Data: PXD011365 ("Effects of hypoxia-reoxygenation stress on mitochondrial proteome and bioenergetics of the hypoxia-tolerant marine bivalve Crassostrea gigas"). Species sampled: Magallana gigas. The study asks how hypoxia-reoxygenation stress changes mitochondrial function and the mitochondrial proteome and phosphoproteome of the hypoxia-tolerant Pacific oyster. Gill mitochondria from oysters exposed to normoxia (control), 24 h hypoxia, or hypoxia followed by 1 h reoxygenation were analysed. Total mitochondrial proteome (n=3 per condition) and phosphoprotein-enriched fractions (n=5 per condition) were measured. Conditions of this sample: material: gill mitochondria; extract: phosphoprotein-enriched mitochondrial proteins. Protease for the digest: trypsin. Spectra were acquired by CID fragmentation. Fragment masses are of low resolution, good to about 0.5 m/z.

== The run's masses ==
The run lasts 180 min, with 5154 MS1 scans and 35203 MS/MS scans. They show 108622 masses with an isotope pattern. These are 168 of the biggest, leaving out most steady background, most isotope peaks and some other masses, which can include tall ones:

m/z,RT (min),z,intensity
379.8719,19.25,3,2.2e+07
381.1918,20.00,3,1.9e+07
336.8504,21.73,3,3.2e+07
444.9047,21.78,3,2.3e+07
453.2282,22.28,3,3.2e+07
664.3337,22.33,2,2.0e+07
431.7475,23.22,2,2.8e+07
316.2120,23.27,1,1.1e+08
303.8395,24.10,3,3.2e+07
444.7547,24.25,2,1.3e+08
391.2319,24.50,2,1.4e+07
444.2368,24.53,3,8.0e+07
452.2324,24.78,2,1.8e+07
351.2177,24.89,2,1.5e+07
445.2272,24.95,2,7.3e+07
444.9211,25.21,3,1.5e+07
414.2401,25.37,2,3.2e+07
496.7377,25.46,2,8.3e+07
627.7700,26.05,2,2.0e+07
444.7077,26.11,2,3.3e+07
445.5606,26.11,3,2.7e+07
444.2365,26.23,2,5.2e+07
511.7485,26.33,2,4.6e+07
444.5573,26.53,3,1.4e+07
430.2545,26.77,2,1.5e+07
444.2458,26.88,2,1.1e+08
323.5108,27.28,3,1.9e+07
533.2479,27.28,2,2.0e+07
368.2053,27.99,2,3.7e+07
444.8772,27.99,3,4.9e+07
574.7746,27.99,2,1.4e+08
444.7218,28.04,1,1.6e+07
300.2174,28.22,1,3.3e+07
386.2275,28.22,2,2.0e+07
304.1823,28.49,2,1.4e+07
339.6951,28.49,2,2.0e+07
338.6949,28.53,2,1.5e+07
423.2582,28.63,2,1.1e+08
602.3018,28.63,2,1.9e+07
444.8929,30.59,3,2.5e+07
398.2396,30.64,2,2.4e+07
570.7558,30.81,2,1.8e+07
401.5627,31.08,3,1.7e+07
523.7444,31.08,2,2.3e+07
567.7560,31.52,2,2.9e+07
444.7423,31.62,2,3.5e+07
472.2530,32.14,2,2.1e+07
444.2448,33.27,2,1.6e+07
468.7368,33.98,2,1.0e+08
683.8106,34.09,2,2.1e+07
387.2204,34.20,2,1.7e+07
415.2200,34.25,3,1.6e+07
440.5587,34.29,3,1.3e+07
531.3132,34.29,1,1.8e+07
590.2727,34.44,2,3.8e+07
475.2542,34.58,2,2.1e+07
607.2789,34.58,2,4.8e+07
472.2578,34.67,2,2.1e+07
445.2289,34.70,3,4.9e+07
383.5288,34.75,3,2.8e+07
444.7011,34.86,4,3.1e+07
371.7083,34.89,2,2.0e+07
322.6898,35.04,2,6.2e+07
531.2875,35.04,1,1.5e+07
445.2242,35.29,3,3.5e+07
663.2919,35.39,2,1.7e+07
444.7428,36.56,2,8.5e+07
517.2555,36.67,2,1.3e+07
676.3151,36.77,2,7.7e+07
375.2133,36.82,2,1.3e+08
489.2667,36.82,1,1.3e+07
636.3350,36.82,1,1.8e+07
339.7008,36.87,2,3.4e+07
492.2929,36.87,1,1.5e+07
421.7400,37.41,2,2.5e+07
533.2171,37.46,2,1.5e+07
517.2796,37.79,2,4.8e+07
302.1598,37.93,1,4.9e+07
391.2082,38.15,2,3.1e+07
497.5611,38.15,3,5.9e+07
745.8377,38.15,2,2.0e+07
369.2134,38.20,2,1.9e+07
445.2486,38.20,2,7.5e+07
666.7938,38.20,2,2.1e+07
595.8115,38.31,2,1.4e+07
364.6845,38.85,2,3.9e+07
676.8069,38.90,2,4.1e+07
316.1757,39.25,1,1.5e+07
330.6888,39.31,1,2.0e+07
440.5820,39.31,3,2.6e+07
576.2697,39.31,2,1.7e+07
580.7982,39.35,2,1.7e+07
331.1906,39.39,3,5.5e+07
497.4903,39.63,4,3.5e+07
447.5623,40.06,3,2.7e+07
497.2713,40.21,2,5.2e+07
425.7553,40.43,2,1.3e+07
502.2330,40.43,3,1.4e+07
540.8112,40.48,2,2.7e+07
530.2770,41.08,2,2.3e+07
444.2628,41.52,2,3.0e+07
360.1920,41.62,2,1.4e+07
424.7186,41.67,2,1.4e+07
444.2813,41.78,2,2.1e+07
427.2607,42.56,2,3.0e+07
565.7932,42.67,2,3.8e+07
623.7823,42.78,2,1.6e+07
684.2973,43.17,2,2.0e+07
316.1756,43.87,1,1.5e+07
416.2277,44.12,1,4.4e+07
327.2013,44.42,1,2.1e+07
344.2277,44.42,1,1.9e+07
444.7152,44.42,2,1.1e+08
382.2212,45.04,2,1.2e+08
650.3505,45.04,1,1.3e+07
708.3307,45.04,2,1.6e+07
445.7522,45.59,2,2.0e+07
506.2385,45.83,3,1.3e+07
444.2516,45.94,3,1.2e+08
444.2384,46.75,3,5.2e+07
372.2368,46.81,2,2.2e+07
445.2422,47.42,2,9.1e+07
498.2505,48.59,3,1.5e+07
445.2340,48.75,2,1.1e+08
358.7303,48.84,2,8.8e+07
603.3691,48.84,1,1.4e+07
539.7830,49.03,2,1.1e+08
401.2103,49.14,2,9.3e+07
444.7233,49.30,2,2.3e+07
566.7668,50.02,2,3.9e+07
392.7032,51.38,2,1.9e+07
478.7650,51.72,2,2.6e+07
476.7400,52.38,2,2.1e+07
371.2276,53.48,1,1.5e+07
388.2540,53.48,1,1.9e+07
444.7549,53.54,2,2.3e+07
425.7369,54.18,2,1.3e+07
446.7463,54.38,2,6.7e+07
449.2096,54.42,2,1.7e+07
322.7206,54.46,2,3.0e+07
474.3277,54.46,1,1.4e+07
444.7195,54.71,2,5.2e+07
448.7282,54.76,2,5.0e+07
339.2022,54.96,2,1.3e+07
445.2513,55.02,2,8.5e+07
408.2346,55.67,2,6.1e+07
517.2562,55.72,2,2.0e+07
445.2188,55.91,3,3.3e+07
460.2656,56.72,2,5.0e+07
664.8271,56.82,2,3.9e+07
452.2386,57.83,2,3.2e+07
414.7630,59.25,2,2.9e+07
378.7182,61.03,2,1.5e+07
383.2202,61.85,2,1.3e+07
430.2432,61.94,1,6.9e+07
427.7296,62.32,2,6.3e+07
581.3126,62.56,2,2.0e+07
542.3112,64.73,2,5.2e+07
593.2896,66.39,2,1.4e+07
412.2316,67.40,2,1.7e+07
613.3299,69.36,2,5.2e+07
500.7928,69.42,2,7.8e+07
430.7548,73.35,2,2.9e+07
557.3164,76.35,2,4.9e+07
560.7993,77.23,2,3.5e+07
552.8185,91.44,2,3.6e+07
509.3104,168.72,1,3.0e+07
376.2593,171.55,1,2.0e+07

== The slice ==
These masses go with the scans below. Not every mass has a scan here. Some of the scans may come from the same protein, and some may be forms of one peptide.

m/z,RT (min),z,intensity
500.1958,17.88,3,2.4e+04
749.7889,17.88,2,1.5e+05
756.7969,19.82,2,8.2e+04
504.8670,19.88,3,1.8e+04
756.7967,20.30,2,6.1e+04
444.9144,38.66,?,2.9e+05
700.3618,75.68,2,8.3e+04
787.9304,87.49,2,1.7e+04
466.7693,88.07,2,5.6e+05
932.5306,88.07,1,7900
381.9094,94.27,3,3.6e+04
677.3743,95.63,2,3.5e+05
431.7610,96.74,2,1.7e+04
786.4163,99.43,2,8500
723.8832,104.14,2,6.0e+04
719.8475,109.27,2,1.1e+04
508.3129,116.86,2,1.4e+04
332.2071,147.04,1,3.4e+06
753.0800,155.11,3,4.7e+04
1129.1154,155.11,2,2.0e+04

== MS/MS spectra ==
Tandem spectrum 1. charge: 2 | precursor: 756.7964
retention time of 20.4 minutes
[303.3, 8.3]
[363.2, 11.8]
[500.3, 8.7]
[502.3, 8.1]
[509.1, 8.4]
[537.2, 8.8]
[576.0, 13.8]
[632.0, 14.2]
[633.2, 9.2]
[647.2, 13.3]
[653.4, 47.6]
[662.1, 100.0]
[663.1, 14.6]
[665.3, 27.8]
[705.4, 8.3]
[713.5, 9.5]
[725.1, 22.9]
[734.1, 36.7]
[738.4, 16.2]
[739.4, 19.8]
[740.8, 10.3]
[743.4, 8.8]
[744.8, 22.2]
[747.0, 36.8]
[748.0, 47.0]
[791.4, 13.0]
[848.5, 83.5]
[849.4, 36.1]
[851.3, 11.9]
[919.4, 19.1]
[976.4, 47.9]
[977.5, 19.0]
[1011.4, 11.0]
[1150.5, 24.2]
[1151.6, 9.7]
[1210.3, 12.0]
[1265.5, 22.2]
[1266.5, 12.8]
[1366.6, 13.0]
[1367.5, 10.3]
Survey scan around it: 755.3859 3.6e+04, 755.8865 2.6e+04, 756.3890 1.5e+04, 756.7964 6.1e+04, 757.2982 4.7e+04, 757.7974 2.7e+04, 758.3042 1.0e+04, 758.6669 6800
Putative peptide: SC(cam)DC(pam)GAGEC(cam)QAGVK (fairly confident, 90%)
Peak annotations:
y(3) 303.3
b(3) 363.2
y(5) 502.3
a(4) 509.1
b(4) 537.2
y(11) 2+ or b(5)-H2O 576.0
b(6)-H2O 647.2
y(6) 662.1
y(6) isotope 663.1
b(6) 665.3
y(13) 2+ 713.5
parent-H2O 2+ 748.0
y(7) 791.4
y(8) 848.5
y(8) isotope 849.4
b(8) 851.3
y(9) 919.4
y(10) 976.4
y(10) isotope 977.5
b(9) 1011.4
y(11) 1150.5
y(11) isotope 1151.6
b(11) 1210.3
y(12) 1265.5
y(12) isotope 1266.5
b(13) 1366.6
b(13) isotope 1367.5

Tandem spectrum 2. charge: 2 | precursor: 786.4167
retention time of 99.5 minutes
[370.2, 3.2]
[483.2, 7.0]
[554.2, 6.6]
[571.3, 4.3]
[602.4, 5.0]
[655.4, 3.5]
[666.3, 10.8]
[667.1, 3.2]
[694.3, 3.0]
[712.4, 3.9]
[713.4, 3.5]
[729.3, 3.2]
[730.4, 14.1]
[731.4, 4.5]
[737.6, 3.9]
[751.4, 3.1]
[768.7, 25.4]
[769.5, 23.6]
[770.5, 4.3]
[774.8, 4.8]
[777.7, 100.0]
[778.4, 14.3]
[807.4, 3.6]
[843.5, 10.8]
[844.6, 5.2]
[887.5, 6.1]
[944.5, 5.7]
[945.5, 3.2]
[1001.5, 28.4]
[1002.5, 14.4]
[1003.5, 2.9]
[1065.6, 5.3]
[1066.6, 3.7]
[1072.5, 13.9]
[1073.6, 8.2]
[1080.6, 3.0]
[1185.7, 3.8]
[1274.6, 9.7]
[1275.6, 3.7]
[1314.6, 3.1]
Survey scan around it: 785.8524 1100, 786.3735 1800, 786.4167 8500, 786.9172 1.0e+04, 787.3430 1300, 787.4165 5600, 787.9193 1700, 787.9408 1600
Putative peptide: QEELAGTIQNDILK (confident, 99%)
Peak annotations:
b(3)-NH3 370.2
b(4)-NH3 483.2
b(5)-NH3 554.2
b(5) 571.3
y(5) 602.4
b(7) 729.3
y(6) 730.4
y(6) isotope 731.4
parent-H2O 2+ 777.7
parent-NH3 2+ 778.4
y(7) 843.5
y(7) isotope 844.6
y(8) 944.5
y(8) isotope 945.5
y(9) 1001.5
y(9) isotope 1002.5
y(10) 1072.5
y(10) isotope 1073.6
y(11) 1185.7
y(12) 1314.6

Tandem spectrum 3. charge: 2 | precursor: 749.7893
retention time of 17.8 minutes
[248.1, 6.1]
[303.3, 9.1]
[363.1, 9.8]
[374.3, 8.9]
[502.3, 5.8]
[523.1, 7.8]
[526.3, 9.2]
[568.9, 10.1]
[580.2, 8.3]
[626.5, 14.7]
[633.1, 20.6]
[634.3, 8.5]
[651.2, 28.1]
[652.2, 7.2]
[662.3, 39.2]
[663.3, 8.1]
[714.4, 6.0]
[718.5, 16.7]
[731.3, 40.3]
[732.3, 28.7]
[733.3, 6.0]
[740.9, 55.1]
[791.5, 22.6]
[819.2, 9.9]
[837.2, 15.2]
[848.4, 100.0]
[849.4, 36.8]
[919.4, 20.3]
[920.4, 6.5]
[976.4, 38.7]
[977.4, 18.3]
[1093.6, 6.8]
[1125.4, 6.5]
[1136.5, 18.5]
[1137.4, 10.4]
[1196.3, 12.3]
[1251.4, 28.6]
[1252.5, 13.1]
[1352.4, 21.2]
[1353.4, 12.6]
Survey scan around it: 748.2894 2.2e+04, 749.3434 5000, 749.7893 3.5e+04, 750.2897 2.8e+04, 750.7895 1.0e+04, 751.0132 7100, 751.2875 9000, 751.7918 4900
Relative to scan 1, this peptide measures about 14.01 Da lighter. Shared peaks include scan 1's b(3), y(3), y(5), y(6), y(7), y(8), y(9) and y(10). Shifted by that mass: scan 1's b(4) to 523.1, b(6) to 651.2, b(8) to 837.2, b(11) to 1196.3, b(13) to 1352.4.
Putative peptide: SC(cam)DC(cam)GAGEC(cam)QAGVK (confident, 99%)
Peak annotations:
b(2) 248.1
y(3) 303.3
b(3) 363.1
y(4) 374.3
y(5) 502.3
b(4) 523.1
y(11) 2+ 568.9
b(5) 580.2
y(12) 2+ 626.5
b(6)-H2O 633.1
b(6) 651.2
b(6) isotope 652.2
y(6) 662.3
y(6) isotope 663.3
parent-H2O 2+ 740.9
y(7) 791.5
b(8)-H2O 819.2
b(8) 837.2
y(8) 848.4
y(8) isotope 849.4
y(9) 919.4
y(9) isotope 920.4
y(10) 976.4
y(10) isotope 977.4
b(10) 1125.4
y(11) 1136.5
y(11) isotope 1137.4
b(11) 1196.3
y(12) 1251.4
y(12) isotope 1252.5
b(13) 1352.4
b(13) isotope 1353.4

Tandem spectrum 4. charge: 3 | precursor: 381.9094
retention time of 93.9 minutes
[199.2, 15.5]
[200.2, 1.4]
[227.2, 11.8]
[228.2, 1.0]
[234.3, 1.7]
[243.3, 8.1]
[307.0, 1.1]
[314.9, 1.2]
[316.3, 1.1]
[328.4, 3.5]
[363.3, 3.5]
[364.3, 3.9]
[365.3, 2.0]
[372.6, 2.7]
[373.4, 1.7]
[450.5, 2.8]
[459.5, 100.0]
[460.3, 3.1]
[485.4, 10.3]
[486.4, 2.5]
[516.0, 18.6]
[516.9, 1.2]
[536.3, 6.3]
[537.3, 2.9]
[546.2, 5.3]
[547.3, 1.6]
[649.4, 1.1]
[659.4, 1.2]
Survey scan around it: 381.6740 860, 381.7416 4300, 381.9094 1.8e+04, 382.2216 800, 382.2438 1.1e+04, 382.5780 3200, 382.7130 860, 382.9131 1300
Putative peptide: LLFDGIPLKK (confident, 99%)
Peak annotations:
a(2) 199.2
b(2) 227.2
y(4) 2+ 243.3
y(6) 2+ 328.4
y(8)-H2O 2+ 450.5
y(8) 2+ 459.5
y(4) 485.4
y(4) isotope 486.4
y(9) 2+ 516.0
b(5) 546.2
b(5) isotope 547.3

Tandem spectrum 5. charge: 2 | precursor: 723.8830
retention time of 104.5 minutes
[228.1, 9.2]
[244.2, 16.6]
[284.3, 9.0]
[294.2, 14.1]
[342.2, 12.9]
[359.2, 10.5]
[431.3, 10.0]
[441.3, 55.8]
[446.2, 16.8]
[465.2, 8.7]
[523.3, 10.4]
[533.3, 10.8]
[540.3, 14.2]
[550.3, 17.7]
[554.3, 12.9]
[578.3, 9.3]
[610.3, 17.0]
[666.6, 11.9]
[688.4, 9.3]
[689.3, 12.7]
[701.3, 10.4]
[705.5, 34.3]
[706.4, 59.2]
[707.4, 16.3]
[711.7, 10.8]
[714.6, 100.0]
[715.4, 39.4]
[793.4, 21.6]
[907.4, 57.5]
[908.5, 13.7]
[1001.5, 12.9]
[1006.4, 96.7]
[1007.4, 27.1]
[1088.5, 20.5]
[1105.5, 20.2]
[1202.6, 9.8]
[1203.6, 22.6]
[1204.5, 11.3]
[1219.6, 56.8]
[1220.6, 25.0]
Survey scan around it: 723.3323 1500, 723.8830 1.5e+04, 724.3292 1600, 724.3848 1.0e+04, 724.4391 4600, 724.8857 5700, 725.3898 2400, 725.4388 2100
Putative peptide: NINVVNSFLSDPK (confident, 99%)
Peak annotations:
b(2) 228.1
y(2) 244.2
b(3) 342.2
y(3) 359.2
b(4) 441.3
y(4) 446.2
b(5)-NH3 523.3
b(5) 540.3
y(11) 2+ 610.3
y(6)-H2O 688.4
y(6)-NH3 689.3
y(6) 706.4
y(6) isotope 707.4
parent-H2O 2+ 714.6
y(7) 793.4
y(8) 907.4
y(8) isotope 908.5
b(9) 1001.5
y(9) 1006.4
y(9) isotope 1007.4
b(10) or y(10)-NH3 1088.5
y(10) 1105.5
y(11)-NH3 1202.6
b(11) 1203.6
b(11) isotope 1204.5
y(11) 1219.6
y(11) isotope 1220.6

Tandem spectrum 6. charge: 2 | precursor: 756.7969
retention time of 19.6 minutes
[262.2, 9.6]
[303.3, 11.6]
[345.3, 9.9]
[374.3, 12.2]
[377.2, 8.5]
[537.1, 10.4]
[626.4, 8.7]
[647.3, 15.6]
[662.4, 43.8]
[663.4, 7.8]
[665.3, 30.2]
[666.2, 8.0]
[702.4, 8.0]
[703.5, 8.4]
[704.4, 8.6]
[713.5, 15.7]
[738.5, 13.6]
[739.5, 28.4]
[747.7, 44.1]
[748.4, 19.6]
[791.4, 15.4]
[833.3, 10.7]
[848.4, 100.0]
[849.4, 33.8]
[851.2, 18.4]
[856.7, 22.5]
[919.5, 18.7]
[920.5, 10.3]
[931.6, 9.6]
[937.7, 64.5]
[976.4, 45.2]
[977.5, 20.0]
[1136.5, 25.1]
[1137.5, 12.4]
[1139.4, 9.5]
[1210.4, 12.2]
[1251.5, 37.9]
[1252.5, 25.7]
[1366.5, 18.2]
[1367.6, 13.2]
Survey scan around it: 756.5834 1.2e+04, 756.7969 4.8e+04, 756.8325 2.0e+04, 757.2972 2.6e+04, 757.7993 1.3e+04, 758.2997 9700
The same precursor as scan 1. A modification may sit on another residue here, which would move the fragments between the two sites. Recurring here: that scan's b(13), y(3), y(6), y(7), y(8), y(9), y(10) and y(13) 2+.
Putative peptide: SC(pam)DC(cam)GAGEC(cam)QAGVK (fairly confident, 90%)
Peak annotations:
b(2) 262.2
y(3) 303.3
y(4) 374.3
b(3) 377.2
b(4) 537.1
y(12) 2+ 626.4
b(6)-H2O 647.3
y(6) 662.4
y(6) isotope 663.4
b(6) 665.3
b(6) isotope 666.2
y(13)-H2O 2+ or b(7)-H2O 704.4
y(13) 2+ 713.5
parent-H2O 2+ 747.7
y(7) 791.4
b(8)-H2O 833.3
y(8) 848.4
y(8) isotope 849.4
b(8) 851.2
y(9) 919.5
y(9) isotope 920.5
y(10) 976.4
y(10) isotope 977.5
y(11) 1136.5
y(11) isotope 1137.5
b(10) 1139.4
b(11) 1210.4
y(12) 1251.5
y(12) isotope 1252.5
b(13) 1366.5
b(13) isotope 1367.6

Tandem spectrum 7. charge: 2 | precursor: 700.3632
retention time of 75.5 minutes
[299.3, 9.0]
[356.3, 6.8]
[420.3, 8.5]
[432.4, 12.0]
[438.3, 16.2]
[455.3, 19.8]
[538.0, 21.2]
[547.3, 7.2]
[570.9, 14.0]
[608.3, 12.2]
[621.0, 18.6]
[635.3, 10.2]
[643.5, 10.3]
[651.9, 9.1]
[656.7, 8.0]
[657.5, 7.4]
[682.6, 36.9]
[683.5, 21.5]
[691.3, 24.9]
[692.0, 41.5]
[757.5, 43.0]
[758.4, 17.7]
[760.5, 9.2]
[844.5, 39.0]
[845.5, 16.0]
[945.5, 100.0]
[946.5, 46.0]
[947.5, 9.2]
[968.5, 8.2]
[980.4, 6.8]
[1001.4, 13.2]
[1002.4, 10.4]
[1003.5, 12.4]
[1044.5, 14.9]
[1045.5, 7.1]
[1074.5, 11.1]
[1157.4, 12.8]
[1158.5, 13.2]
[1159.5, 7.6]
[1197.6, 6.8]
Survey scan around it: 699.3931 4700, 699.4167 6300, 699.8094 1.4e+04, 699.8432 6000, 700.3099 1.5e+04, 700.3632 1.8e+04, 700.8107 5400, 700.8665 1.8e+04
Putative peptide: SPGNVTSPIDLSGR (confident, 99%)
Peak annotations:
b(4) 356.3
y(4) 432.4
b(5)-NH3 438.3
b(5) 455.3
y(5) 547.3
y(12) 2+ 608.3
b(7) or y(6)-NH3 643.5
y(13) 2+ 656.7
parent-H2O 2+ 691.3
y(7) 757.5
y(7) isotope 758.4
y(8) 844.5
y(8) isotope 845.5
y(9) 945.5
y(9) isotope 946.5
b(10) 968.5
y(10) 1044.5
y(10) isotope 1045.5
y(11) 1158.5
y(11) isotope 1159.5

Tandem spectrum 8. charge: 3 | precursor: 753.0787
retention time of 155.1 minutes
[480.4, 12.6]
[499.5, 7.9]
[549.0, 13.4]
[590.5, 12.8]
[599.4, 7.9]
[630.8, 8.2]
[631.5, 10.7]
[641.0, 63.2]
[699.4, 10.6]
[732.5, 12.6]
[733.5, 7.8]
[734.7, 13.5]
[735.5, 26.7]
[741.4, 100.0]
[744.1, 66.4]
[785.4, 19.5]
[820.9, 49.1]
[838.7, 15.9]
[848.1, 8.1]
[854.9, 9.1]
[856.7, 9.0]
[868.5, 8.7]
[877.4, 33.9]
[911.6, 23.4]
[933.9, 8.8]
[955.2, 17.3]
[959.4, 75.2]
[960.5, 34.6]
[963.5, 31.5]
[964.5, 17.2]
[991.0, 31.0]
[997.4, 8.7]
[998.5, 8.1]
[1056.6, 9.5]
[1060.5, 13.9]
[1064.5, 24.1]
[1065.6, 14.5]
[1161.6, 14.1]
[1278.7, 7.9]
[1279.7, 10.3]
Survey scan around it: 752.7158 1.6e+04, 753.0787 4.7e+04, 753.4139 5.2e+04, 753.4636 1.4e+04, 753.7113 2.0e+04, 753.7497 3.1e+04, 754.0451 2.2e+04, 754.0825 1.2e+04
Putative peptide: GIGNGFPLAAVVTTPEIALSMAK (fairly confident, 90%)
Peak annotations:
y(9) 2+ 480.4
b(11) 2+ 499.5
b(12) 2+ or y(5) 549.0
b(13)-H2O 2+ 590.5
b(13) 2+ 599.4
y(12) 2+ 630.8
b(14)-H2O 2+ 641.0
b(18) 2+ 854.9
y(17) 2+ 856.7
b(19) 2+ 911.6
b(20) 2+ 955.2
y(9) 959.4
y(9) isotope 960.5
b(11) 997.4
y(10) 1060.5
y(11) 1161.6

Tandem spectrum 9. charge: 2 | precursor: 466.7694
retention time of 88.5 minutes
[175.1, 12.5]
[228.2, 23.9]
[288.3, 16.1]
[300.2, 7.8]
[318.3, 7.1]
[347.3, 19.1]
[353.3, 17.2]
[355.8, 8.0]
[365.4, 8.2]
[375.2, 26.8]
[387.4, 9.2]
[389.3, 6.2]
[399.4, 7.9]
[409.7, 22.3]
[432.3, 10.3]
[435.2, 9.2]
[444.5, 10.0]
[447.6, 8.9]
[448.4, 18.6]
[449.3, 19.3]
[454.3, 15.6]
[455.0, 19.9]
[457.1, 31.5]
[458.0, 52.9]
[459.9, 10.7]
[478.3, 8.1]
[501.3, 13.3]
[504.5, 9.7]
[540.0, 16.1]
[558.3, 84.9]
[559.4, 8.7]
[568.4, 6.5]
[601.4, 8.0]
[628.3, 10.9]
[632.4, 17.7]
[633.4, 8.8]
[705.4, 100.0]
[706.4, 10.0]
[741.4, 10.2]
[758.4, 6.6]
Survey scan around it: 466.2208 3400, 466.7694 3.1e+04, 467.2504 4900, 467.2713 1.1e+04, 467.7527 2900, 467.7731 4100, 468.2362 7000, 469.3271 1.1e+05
Putative peptide: GGIFGNVLR (confident, 99%)
Peak annotations:
y(1) 175.1
b(3) 228.2
y(2) 288.3
y(6) 2+ 353.3
b(4) 375.2
y(3) 387.4
y(7) 2+ 409.7
b(5) 432.3
parent-H2O 2+ 458.0
y(4) 501.3
y(5) 558.3
y(5) isotope 559.4
b(7)-NH3 628.3
y(6) 705.4
y(6) isotope 706.4
b(8)-NH3 741.4
b(8) 758.4

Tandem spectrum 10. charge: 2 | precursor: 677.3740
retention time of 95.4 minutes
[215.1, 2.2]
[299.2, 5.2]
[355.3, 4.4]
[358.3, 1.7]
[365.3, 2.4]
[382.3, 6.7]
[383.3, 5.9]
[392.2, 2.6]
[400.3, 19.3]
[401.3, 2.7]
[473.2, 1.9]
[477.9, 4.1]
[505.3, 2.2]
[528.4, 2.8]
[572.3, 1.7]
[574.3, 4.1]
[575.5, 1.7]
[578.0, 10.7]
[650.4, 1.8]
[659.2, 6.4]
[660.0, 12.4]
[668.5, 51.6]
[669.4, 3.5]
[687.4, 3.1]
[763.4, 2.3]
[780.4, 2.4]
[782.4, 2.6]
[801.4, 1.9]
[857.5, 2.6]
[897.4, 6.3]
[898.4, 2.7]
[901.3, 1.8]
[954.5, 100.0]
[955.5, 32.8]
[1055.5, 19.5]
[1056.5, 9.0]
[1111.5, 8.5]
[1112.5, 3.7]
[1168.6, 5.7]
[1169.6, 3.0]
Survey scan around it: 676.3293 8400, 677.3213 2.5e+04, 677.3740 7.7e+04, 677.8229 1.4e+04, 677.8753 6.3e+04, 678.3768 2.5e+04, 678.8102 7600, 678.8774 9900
Putative peptide: ANLTPGLLTYYK (confident, 99%)
Peak annotations:
b(3) 299.2
b(4)-H2O 382.3
b(4) 400.3
b(4) isotope 401.3
y(3) 473.2
y(8) 2+ 477.9
y(9) 2+ 528.4
y(4) 574.3
b(7)-NH3 650.4
parent-H2O 2+ 668.5
y(5) 687.4
b(8)-NH3 763.4
b(8) 780.4
y(6)-H2O 782.4
y(7) 857.5
y(8) 954.5
y(8) isotope 955.5
y(9) 1055.5
y(9) isotope 1056.5
y(10) 1168.6
y(10) isotope 1169.6

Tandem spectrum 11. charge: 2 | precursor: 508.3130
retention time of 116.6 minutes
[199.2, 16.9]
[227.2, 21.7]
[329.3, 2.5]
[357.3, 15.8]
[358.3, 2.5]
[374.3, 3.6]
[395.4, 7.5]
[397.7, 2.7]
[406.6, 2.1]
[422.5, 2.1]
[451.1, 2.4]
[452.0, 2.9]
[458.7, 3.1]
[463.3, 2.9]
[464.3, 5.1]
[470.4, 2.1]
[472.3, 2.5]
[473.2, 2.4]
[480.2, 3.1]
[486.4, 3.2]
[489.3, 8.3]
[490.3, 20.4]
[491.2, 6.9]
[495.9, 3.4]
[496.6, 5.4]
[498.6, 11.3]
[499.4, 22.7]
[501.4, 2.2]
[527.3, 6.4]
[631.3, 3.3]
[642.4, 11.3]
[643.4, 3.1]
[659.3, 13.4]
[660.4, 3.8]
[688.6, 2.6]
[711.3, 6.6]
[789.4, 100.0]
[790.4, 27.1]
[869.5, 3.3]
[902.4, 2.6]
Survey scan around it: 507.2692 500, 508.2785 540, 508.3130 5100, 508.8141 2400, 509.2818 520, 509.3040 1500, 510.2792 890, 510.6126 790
Compared with scan 4, the neutral mass is about 128.09 Da lighter. The peaks in common include that scan's b(2). Shifted by that mass, divided by the ion's charge: that scan's y(4) to 357.3 (y(3) here), y(8) 2+ to 395.4 (y(7) 2+ here).
Putative peptide: LLFDGIPLK (confident, 99%)
Peak annotations:
a(2) 199.2
b(2) 227.2
y(3) 357.3
y(3) isotope 358.3
b(3) 374.3
y(7) 2+ 395.4
y(4) 470.4
b(4) 489.3
parent-H2O 2+ 499.4
y(5) 527.3
y(6) 642.4
y(6) isotope 643.4
b(6) 659.3
b(6) isotope 660.4
y(7) 789.4
y(7) isotope 790.4
b(8) 869.5
y(8) 902.4

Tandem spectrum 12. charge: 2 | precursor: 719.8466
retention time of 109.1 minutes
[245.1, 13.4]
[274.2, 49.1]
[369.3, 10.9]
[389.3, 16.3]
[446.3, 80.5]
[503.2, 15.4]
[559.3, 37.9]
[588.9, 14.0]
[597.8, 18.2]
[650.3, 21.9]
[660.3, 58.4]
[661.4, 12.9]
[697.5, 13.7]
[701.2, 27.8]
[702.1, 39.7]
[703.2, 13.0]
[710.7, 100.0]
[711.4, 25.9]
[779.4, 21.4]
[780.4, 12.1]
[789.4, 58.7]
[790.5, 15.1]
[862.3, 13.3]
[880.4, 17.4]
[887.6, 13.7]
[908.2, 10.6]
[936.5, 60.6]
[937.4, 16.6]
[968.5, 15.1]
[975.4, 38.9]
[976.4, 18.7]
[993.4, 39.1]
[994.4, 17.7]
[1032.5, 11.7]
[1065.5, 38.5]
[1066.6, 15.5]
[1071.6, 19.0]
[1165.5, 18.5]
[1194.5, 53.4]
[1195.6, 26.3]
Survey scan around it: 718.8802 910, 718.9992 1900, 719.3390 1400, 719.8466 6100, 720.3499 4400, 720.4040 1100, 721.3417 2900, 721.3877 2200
Putative peptide: unassigned

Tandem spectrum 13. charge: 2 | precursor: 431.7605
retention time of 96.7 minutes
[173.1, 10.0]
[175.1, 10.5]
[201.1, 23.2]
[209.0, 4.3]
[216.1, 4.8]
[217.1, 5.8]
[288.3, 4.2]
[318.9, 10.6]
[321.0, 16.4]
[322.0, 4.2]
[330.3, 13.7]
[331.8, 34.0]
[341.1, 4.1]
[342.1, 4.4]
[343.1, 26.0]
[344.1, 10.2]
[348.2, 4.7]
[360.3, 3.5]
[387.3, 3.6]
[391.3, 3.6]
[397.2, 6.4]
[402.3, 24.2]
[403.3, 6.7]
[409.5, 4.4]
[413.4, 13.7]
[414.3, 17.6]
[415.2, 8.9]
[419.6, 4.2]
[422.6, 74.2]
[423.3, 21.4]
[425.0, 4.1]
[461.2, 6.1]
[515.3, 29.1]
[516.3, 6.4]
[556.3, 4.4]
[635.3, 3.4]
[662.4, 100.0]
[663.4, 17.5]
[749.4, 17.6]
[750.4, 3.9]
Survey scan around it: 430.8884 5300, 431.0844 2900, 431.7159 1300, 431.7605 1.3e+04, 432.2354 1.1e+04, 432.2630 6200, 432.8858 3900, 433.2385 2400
Putative peptide: LSFLNLR (confident, 99%)
Peak annotations:
a(2) 173.1
y(1) 175.1
b(2) 201.1
y(2) 288.3
b(3)-H2O 330.3
y(5) 2+ 331.8
b(3) 348.2
y(3) 402.3
y(3) isotope 403.3
parent-H2O 2+ 422.6
b(4) 461.2
y(4) 515.3
y(4) isotope 516.3
y(5) 662.4
y(5) isotope 663.4
y(6) 749.4
y(6) isotope 750.4

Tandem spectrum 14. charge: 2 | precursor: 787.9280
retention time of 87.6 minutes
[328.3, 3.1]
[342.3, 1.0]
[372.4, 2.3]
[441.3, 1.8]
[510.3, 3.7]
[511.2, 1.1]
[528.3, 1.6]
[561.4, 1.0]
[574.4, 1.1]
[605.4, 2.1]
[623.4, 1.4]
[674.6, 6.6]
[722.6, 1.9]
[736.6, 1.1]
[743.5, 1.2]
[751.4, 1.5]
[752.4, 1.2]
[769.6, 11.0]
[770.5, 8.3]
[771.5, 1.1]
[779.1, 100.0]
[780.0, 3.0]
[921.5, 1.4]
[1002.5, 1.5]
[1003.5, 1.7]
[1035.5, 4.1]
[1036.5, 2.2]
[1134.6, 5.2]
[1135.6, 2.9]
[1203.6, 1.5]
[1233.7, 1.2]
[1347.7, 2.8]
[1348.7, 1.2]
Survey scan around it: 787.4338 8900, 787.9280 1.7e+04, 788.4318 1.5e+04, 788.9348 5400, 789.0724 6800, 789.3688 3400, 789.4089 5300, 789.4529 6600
Compared with scan 5, the neutral mass is about 128.09 Da heavier. Recurring here: that scan's b(11). Shifted by that mass: scan 5's y(2) to 372.4 (y(3) here), y(4) to 574.4 (y(5) here), y(8) to 1035.5 (y(9) here), y(9) to 1134.6 (y(10) here), y(11) to 1347.7 (y(12) here).
Putative peptide: NINVVNSFLSDPKK (confident, 99%)
Peak annotations:
y(3) 372.4
y(5) 574.4
y(12) 2+ 674.6
parent-H2O 2+ 779.1
y(9) 1035.5
y(9) isotope 1036.5
y(10) 1134.6
y(10) isotope 1135.6
b(11) 1203.6
y(12) 1347.7
y(12) isotope 1348.7

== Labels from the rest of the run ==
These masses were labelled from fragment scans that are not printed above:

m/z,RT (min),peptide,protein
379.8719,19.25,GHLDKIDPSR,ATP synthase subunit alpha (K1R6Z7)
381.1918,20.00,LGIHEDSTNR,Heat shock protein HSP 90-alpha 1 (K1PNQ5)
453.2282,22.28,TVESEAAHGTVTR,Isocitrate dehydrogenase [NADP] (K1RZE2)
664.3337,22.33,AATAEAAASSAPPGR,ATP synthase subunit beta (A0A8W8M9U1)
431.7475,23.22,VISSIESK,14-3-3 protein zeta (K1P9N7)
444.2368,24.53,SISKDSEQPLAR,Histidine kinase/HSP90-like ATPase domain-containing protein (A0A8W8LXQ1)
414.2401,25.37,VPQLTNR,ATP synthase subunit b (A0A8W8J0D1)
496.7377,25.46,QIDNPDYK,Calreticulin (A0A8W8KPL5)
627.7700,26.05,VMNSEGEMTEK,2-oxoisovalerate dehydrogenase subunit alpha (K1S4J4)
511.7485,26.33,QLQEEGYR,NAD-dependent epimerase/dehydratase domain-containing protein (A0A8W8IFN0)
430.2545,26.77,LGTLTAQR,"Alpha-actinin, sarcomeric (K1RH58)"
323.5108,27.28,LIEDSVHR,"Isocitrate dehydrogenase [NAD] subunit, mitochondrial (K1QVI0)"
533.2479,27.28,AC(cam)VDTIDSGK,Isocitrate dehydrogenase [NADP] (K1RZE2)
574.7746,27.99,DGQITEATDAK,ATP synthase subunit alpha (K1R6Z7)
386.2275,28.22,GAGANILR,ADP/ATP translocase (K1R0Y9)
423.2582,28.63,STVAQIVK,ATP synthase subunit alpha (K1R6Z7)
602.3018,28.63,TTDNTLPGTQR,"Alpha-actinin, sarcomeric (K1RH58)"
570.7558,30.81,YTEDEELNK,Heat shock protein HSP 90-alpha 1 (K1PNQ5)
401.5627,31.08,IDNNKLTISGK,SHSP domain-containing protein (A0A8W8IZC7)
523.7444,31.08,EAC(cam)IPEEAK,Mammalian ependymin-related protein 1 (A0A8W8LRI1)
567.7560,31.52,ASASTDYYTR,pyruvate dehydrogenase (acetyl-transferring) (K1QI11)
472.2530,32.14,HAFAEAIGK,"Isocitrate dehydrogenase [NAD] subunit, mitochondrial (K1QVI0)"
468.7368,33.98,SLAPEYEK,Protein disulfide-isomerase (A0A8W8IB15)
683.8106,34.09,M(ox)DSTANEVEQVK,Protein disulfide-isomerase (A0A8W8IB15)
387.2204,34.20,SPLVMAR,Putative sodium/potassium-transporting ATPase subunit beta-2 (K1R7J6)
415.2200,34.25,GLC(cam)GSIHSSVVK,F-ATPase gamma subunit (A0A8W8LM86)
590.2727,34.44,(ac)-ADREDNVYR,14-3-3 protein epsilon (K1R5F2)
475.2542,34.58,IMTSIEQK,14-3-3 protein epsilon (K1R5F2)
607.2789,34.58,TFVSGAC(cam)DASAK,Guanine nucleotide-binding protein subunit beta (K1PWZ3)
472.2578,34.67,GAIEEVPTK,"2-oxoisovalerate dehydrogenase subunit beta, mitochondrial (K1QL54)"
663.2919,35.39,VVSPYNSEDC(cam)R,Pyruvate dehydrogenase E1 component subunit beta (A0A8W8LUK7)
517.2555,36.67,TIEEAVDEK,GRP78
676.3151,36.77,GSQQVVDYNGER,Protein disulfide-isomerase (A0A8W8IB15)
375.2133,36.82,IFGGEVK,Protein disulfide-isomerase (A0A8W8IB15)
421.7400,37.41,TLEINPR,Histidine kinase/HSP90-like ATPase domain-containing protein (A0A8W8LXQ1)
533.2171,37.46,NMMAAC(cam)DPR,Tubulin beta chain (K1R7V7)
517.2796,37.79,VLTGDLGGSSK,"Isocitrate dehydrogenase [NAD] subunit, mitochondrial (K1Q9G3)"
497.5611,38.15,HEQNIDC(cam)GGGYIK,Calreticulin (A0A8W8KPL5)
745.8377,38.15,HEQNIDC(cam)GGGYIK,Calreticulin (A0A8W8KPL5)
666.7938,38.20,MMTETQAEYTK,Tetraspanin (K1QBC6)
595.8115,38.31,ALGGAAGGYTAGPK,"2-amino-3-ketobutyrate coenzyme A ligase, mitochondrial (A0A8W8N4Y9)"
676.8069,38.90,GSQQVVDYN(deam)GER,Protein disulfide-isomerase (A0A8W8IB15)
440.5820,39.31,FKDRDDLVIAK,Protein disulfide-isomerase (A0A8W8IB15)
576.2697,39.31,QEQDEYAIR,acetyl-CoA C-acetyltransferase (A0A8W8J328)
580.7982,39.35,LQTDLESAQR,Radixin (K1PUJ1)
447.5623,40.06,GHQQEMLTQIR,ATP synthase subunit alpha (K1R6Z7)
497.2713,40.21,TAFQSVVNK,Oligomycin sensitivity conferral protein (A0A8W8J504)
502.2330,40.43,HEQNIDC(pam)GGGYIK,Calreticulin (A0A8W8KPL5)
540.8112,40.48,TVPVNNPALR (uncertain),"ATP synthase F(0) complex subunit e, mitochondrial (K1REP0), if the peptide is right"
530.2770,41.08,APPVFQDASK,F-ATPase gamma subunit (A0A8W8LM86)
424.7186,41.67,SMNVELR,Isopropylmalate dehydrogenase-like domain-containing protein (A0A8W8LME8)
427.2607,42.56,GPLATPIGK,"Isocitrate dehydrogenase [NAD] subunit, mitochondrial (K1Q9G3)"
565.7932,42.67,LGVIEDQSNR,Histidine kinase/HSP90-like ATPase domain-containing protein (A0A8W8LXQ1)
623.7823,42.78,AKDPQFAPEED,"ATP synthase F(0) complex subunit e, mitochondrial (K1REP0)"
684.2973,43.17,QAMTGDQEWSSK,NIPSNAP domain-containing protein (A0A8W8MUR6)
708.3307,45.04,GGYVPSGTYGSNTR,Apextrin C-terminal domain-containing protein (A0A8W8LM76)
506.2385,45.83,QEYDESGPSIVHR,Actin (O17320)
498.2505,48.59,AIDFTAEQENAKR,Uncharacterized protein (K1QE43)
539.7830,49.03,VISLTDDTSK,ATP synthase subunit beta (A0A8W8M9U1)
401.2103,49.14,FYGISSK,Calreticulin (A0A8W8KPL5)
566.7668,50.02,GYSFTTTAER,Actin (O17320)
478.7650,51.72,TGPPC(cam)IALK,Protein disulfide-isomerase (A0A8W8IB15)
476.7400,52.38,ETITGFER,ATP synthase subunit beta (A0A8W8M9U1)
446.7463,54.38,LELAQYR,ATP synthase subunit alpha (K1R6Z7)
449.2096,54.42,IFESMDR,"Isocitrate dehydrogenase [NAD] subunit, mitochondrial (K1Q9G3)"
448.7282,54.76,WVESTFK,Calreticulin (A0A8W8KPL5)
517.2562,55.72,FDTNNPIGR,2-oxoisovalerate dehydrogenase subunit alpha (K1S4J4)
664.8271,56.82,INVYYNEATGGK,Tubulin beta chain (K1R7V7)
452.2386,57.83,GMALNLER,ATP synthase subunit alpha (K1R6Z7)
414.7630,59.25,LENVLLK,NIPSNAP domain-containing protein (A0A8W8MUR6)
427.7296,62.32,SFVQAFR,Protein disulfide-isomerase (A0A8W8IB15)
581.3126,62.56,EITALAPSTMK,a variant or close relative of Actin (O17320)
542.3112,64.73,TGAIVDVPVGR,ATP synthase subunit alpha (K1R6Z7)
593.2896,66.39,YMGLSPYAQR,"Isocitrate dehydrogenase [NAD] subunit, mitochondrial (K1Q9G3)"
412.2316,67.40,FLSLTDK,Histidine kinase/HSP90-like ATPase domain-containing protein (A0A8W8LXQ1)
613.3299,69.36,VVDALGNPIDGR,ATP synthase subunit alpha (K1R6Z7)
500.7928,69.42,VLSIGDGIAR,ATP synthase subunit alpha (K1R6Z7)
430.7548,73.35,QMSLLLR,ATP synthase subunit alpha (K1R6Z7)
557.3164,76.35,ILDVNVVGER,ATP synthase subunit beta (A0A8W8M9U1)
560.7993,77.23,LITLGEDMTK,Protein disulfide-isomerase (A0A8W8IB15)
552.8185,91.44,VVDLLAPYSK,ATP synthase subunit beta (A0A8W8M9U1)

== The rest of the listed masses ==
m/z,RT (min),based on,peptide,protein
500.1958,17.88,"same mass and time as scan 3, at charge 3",SC(cam)DC(cam)GAGEC(cam)QAGVK,"Alanine--glyoxylate aminotransferase 2, mitochondrial (A0A8W8K423)"
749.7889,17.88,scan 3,SC(cam)DC(cam)GAGEC(cam)QAGVK,"Alanine--glyoxylate aminotransferase 2, mitochondrial (A0A8W8K423)"
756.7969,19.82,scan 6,SC(pam)DC(cam)GAGEC(cam)QAGVK,"Alanine--glyoxylate aminotransferase 2, mitochondrial (A0A8W8K423)"
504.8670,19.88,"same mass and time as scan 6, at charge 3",SC(pam)DC(cam)GAGEC(cam)QAGVK,"Alanine--glyoxylate aminotransferase 2, mitochondrial (A0A8W8K423)"
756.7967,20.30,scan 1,SC(cam)DC(pam)GAGEC(cam)QAGVK,"Alanine--glyoxylate aminotransferase 2, mitochondrial (A0A8W8K423)"
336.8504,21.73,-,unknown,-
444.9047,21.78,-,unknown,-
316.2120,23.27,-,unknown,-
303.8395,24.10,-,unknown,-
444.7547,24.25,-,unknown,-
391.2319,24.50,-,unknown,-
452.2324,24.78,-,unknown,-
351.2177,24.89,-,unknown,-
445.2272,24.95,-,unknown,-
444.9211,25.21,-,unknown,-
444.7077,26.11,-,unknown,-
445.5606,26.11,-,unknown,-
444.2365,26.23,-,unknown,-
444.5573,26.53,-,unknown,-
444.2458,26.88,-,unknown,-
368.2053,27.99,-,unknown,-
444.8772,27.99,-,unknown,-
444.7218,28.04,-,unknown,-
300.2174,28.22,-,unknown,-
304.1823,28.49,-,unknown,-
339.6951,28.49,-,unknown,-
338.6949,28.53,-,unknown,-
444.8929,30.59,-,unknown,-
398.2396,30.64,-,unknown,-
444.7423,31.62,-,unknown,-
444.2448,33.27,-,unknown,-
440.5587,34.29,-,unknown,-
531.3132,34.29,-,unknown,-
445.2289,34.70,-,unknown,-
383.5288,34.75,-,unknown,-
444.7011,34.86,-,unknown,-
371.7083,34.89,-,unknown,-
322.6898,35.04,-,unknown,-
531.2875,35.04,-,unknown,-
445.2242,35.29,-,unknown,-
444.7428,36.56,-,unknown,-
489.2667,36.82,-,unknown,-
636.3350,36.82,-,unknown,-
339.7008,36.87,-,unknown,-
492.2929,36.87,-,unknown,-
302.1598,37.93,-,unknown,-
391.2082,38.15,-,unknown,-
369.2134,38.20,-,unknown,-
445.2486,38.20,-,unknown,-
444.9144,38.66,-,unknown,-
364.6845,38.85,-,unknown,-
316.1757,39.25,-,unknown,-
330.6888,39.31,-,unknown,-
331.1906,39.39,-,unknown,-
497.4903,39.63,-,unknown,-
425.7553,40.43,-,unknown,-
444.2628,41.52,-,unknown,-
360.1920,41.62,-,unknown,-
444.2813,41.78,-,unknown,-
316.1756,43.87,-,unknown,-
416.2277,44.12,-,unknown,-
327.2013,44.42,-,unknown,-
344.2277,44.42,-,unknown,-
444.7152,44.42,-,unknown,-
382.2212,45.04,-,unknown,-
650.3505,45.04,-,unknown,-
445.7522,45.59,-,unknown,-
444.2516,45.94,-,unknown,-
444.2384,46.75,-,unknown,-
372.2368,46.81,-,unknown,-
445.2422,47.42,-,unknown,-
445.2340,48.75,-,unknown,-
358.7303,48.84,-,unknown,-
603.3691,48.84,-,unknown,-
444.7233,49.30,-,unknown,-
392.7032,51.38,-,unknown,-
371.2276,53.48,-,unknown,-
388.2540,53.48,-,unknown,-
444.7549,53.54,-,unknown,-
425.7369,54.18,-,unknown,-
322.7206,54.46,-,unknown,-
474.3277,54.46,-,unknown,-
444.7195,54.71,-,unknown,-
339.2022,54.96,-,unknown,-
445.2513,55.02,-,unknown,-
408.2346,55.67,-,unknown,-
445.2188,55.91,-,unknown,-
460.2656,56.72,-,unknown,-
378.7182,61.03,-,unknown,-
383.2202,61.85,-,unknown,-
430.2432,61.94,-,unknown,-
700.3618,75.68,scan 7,SPGNVTSPIDLSGR,SH2B adapter protein 1 (A0A8W8KGT1)
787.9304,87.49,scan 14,NINVVNSFLSDPKK,Uncharacterized protein (A0A8W8MR14)
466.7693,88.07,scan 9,GGIFGNVLR,"Alanine--glyoxylate aminotransferase 2, mitochondrial (A0A8W8K423)"
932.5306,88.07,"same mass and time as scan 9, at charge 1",GGIFGNVLR,"Alanine--glyoxylate aminotransferase 2, mitochondrial (A0A8W8K423)"
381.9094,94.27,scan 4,LLFDGIPLKK,methylmalonyl-CoA mutase (K1QE55)
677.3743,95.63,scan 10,ANLTPGLLTYYK,"Alanine--glyoxylate aminotransferase 2, mitochondrial (A0A8W8K423)"
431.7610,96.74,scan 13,LSFLNLR,Ankyrin-1 (K1QTQ8)
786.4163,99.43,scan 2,QEELAGTIQNDILK,methylmalonyl-CoA mutase (K1QE55)
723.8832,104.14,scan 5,NINVVNSFLSDPK,Uncharacterized protein (A0A8W8MR14)
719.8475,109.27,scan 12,unknown,-
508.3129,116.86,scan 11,LLFDGIPLK,methylmalonyl-CoA mutase (K1QE55)
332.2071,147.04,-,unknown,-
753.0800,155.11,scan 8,GIGNGFPLAAVVTTPEIALSMAK,"Alanine--glyoxylate aminotransferase 2, mitochondrial (A0A8W8K423)"
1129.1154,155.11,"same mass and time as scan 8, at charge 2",GIGNGFPLAAVVTTPEIALSMAK,"Alanine--glyoxylate aminotransferase 2, mitochondrial (A0A8W8K423)"
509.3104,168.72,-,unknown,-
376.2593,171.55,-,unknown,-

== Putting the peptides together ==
- Scans 1, 3, 6, 8, 9 and 10: 4 peptides of Alanine--glyoxylate aminotransferase 2, mitochondrial (A0A8W8K423, Magallana gigas). These scans cover residues 49-60, 228-241, 329-351 and 451-459 of its 486 residues.
- Scans 2, 4 and 11: 3 peptides of methylmalonyl-CoA mutase (CGI_10009501, K1QE55, Magallana gigas). These scans cover residues 159-168 and 197-210 of its 741 residues.
- Scans 5 and 14: 2 peptides of Uncharacterized protein (A0A8W8MR14, Magallana gigas). These scans cover residues 77-90 of its 425 residues.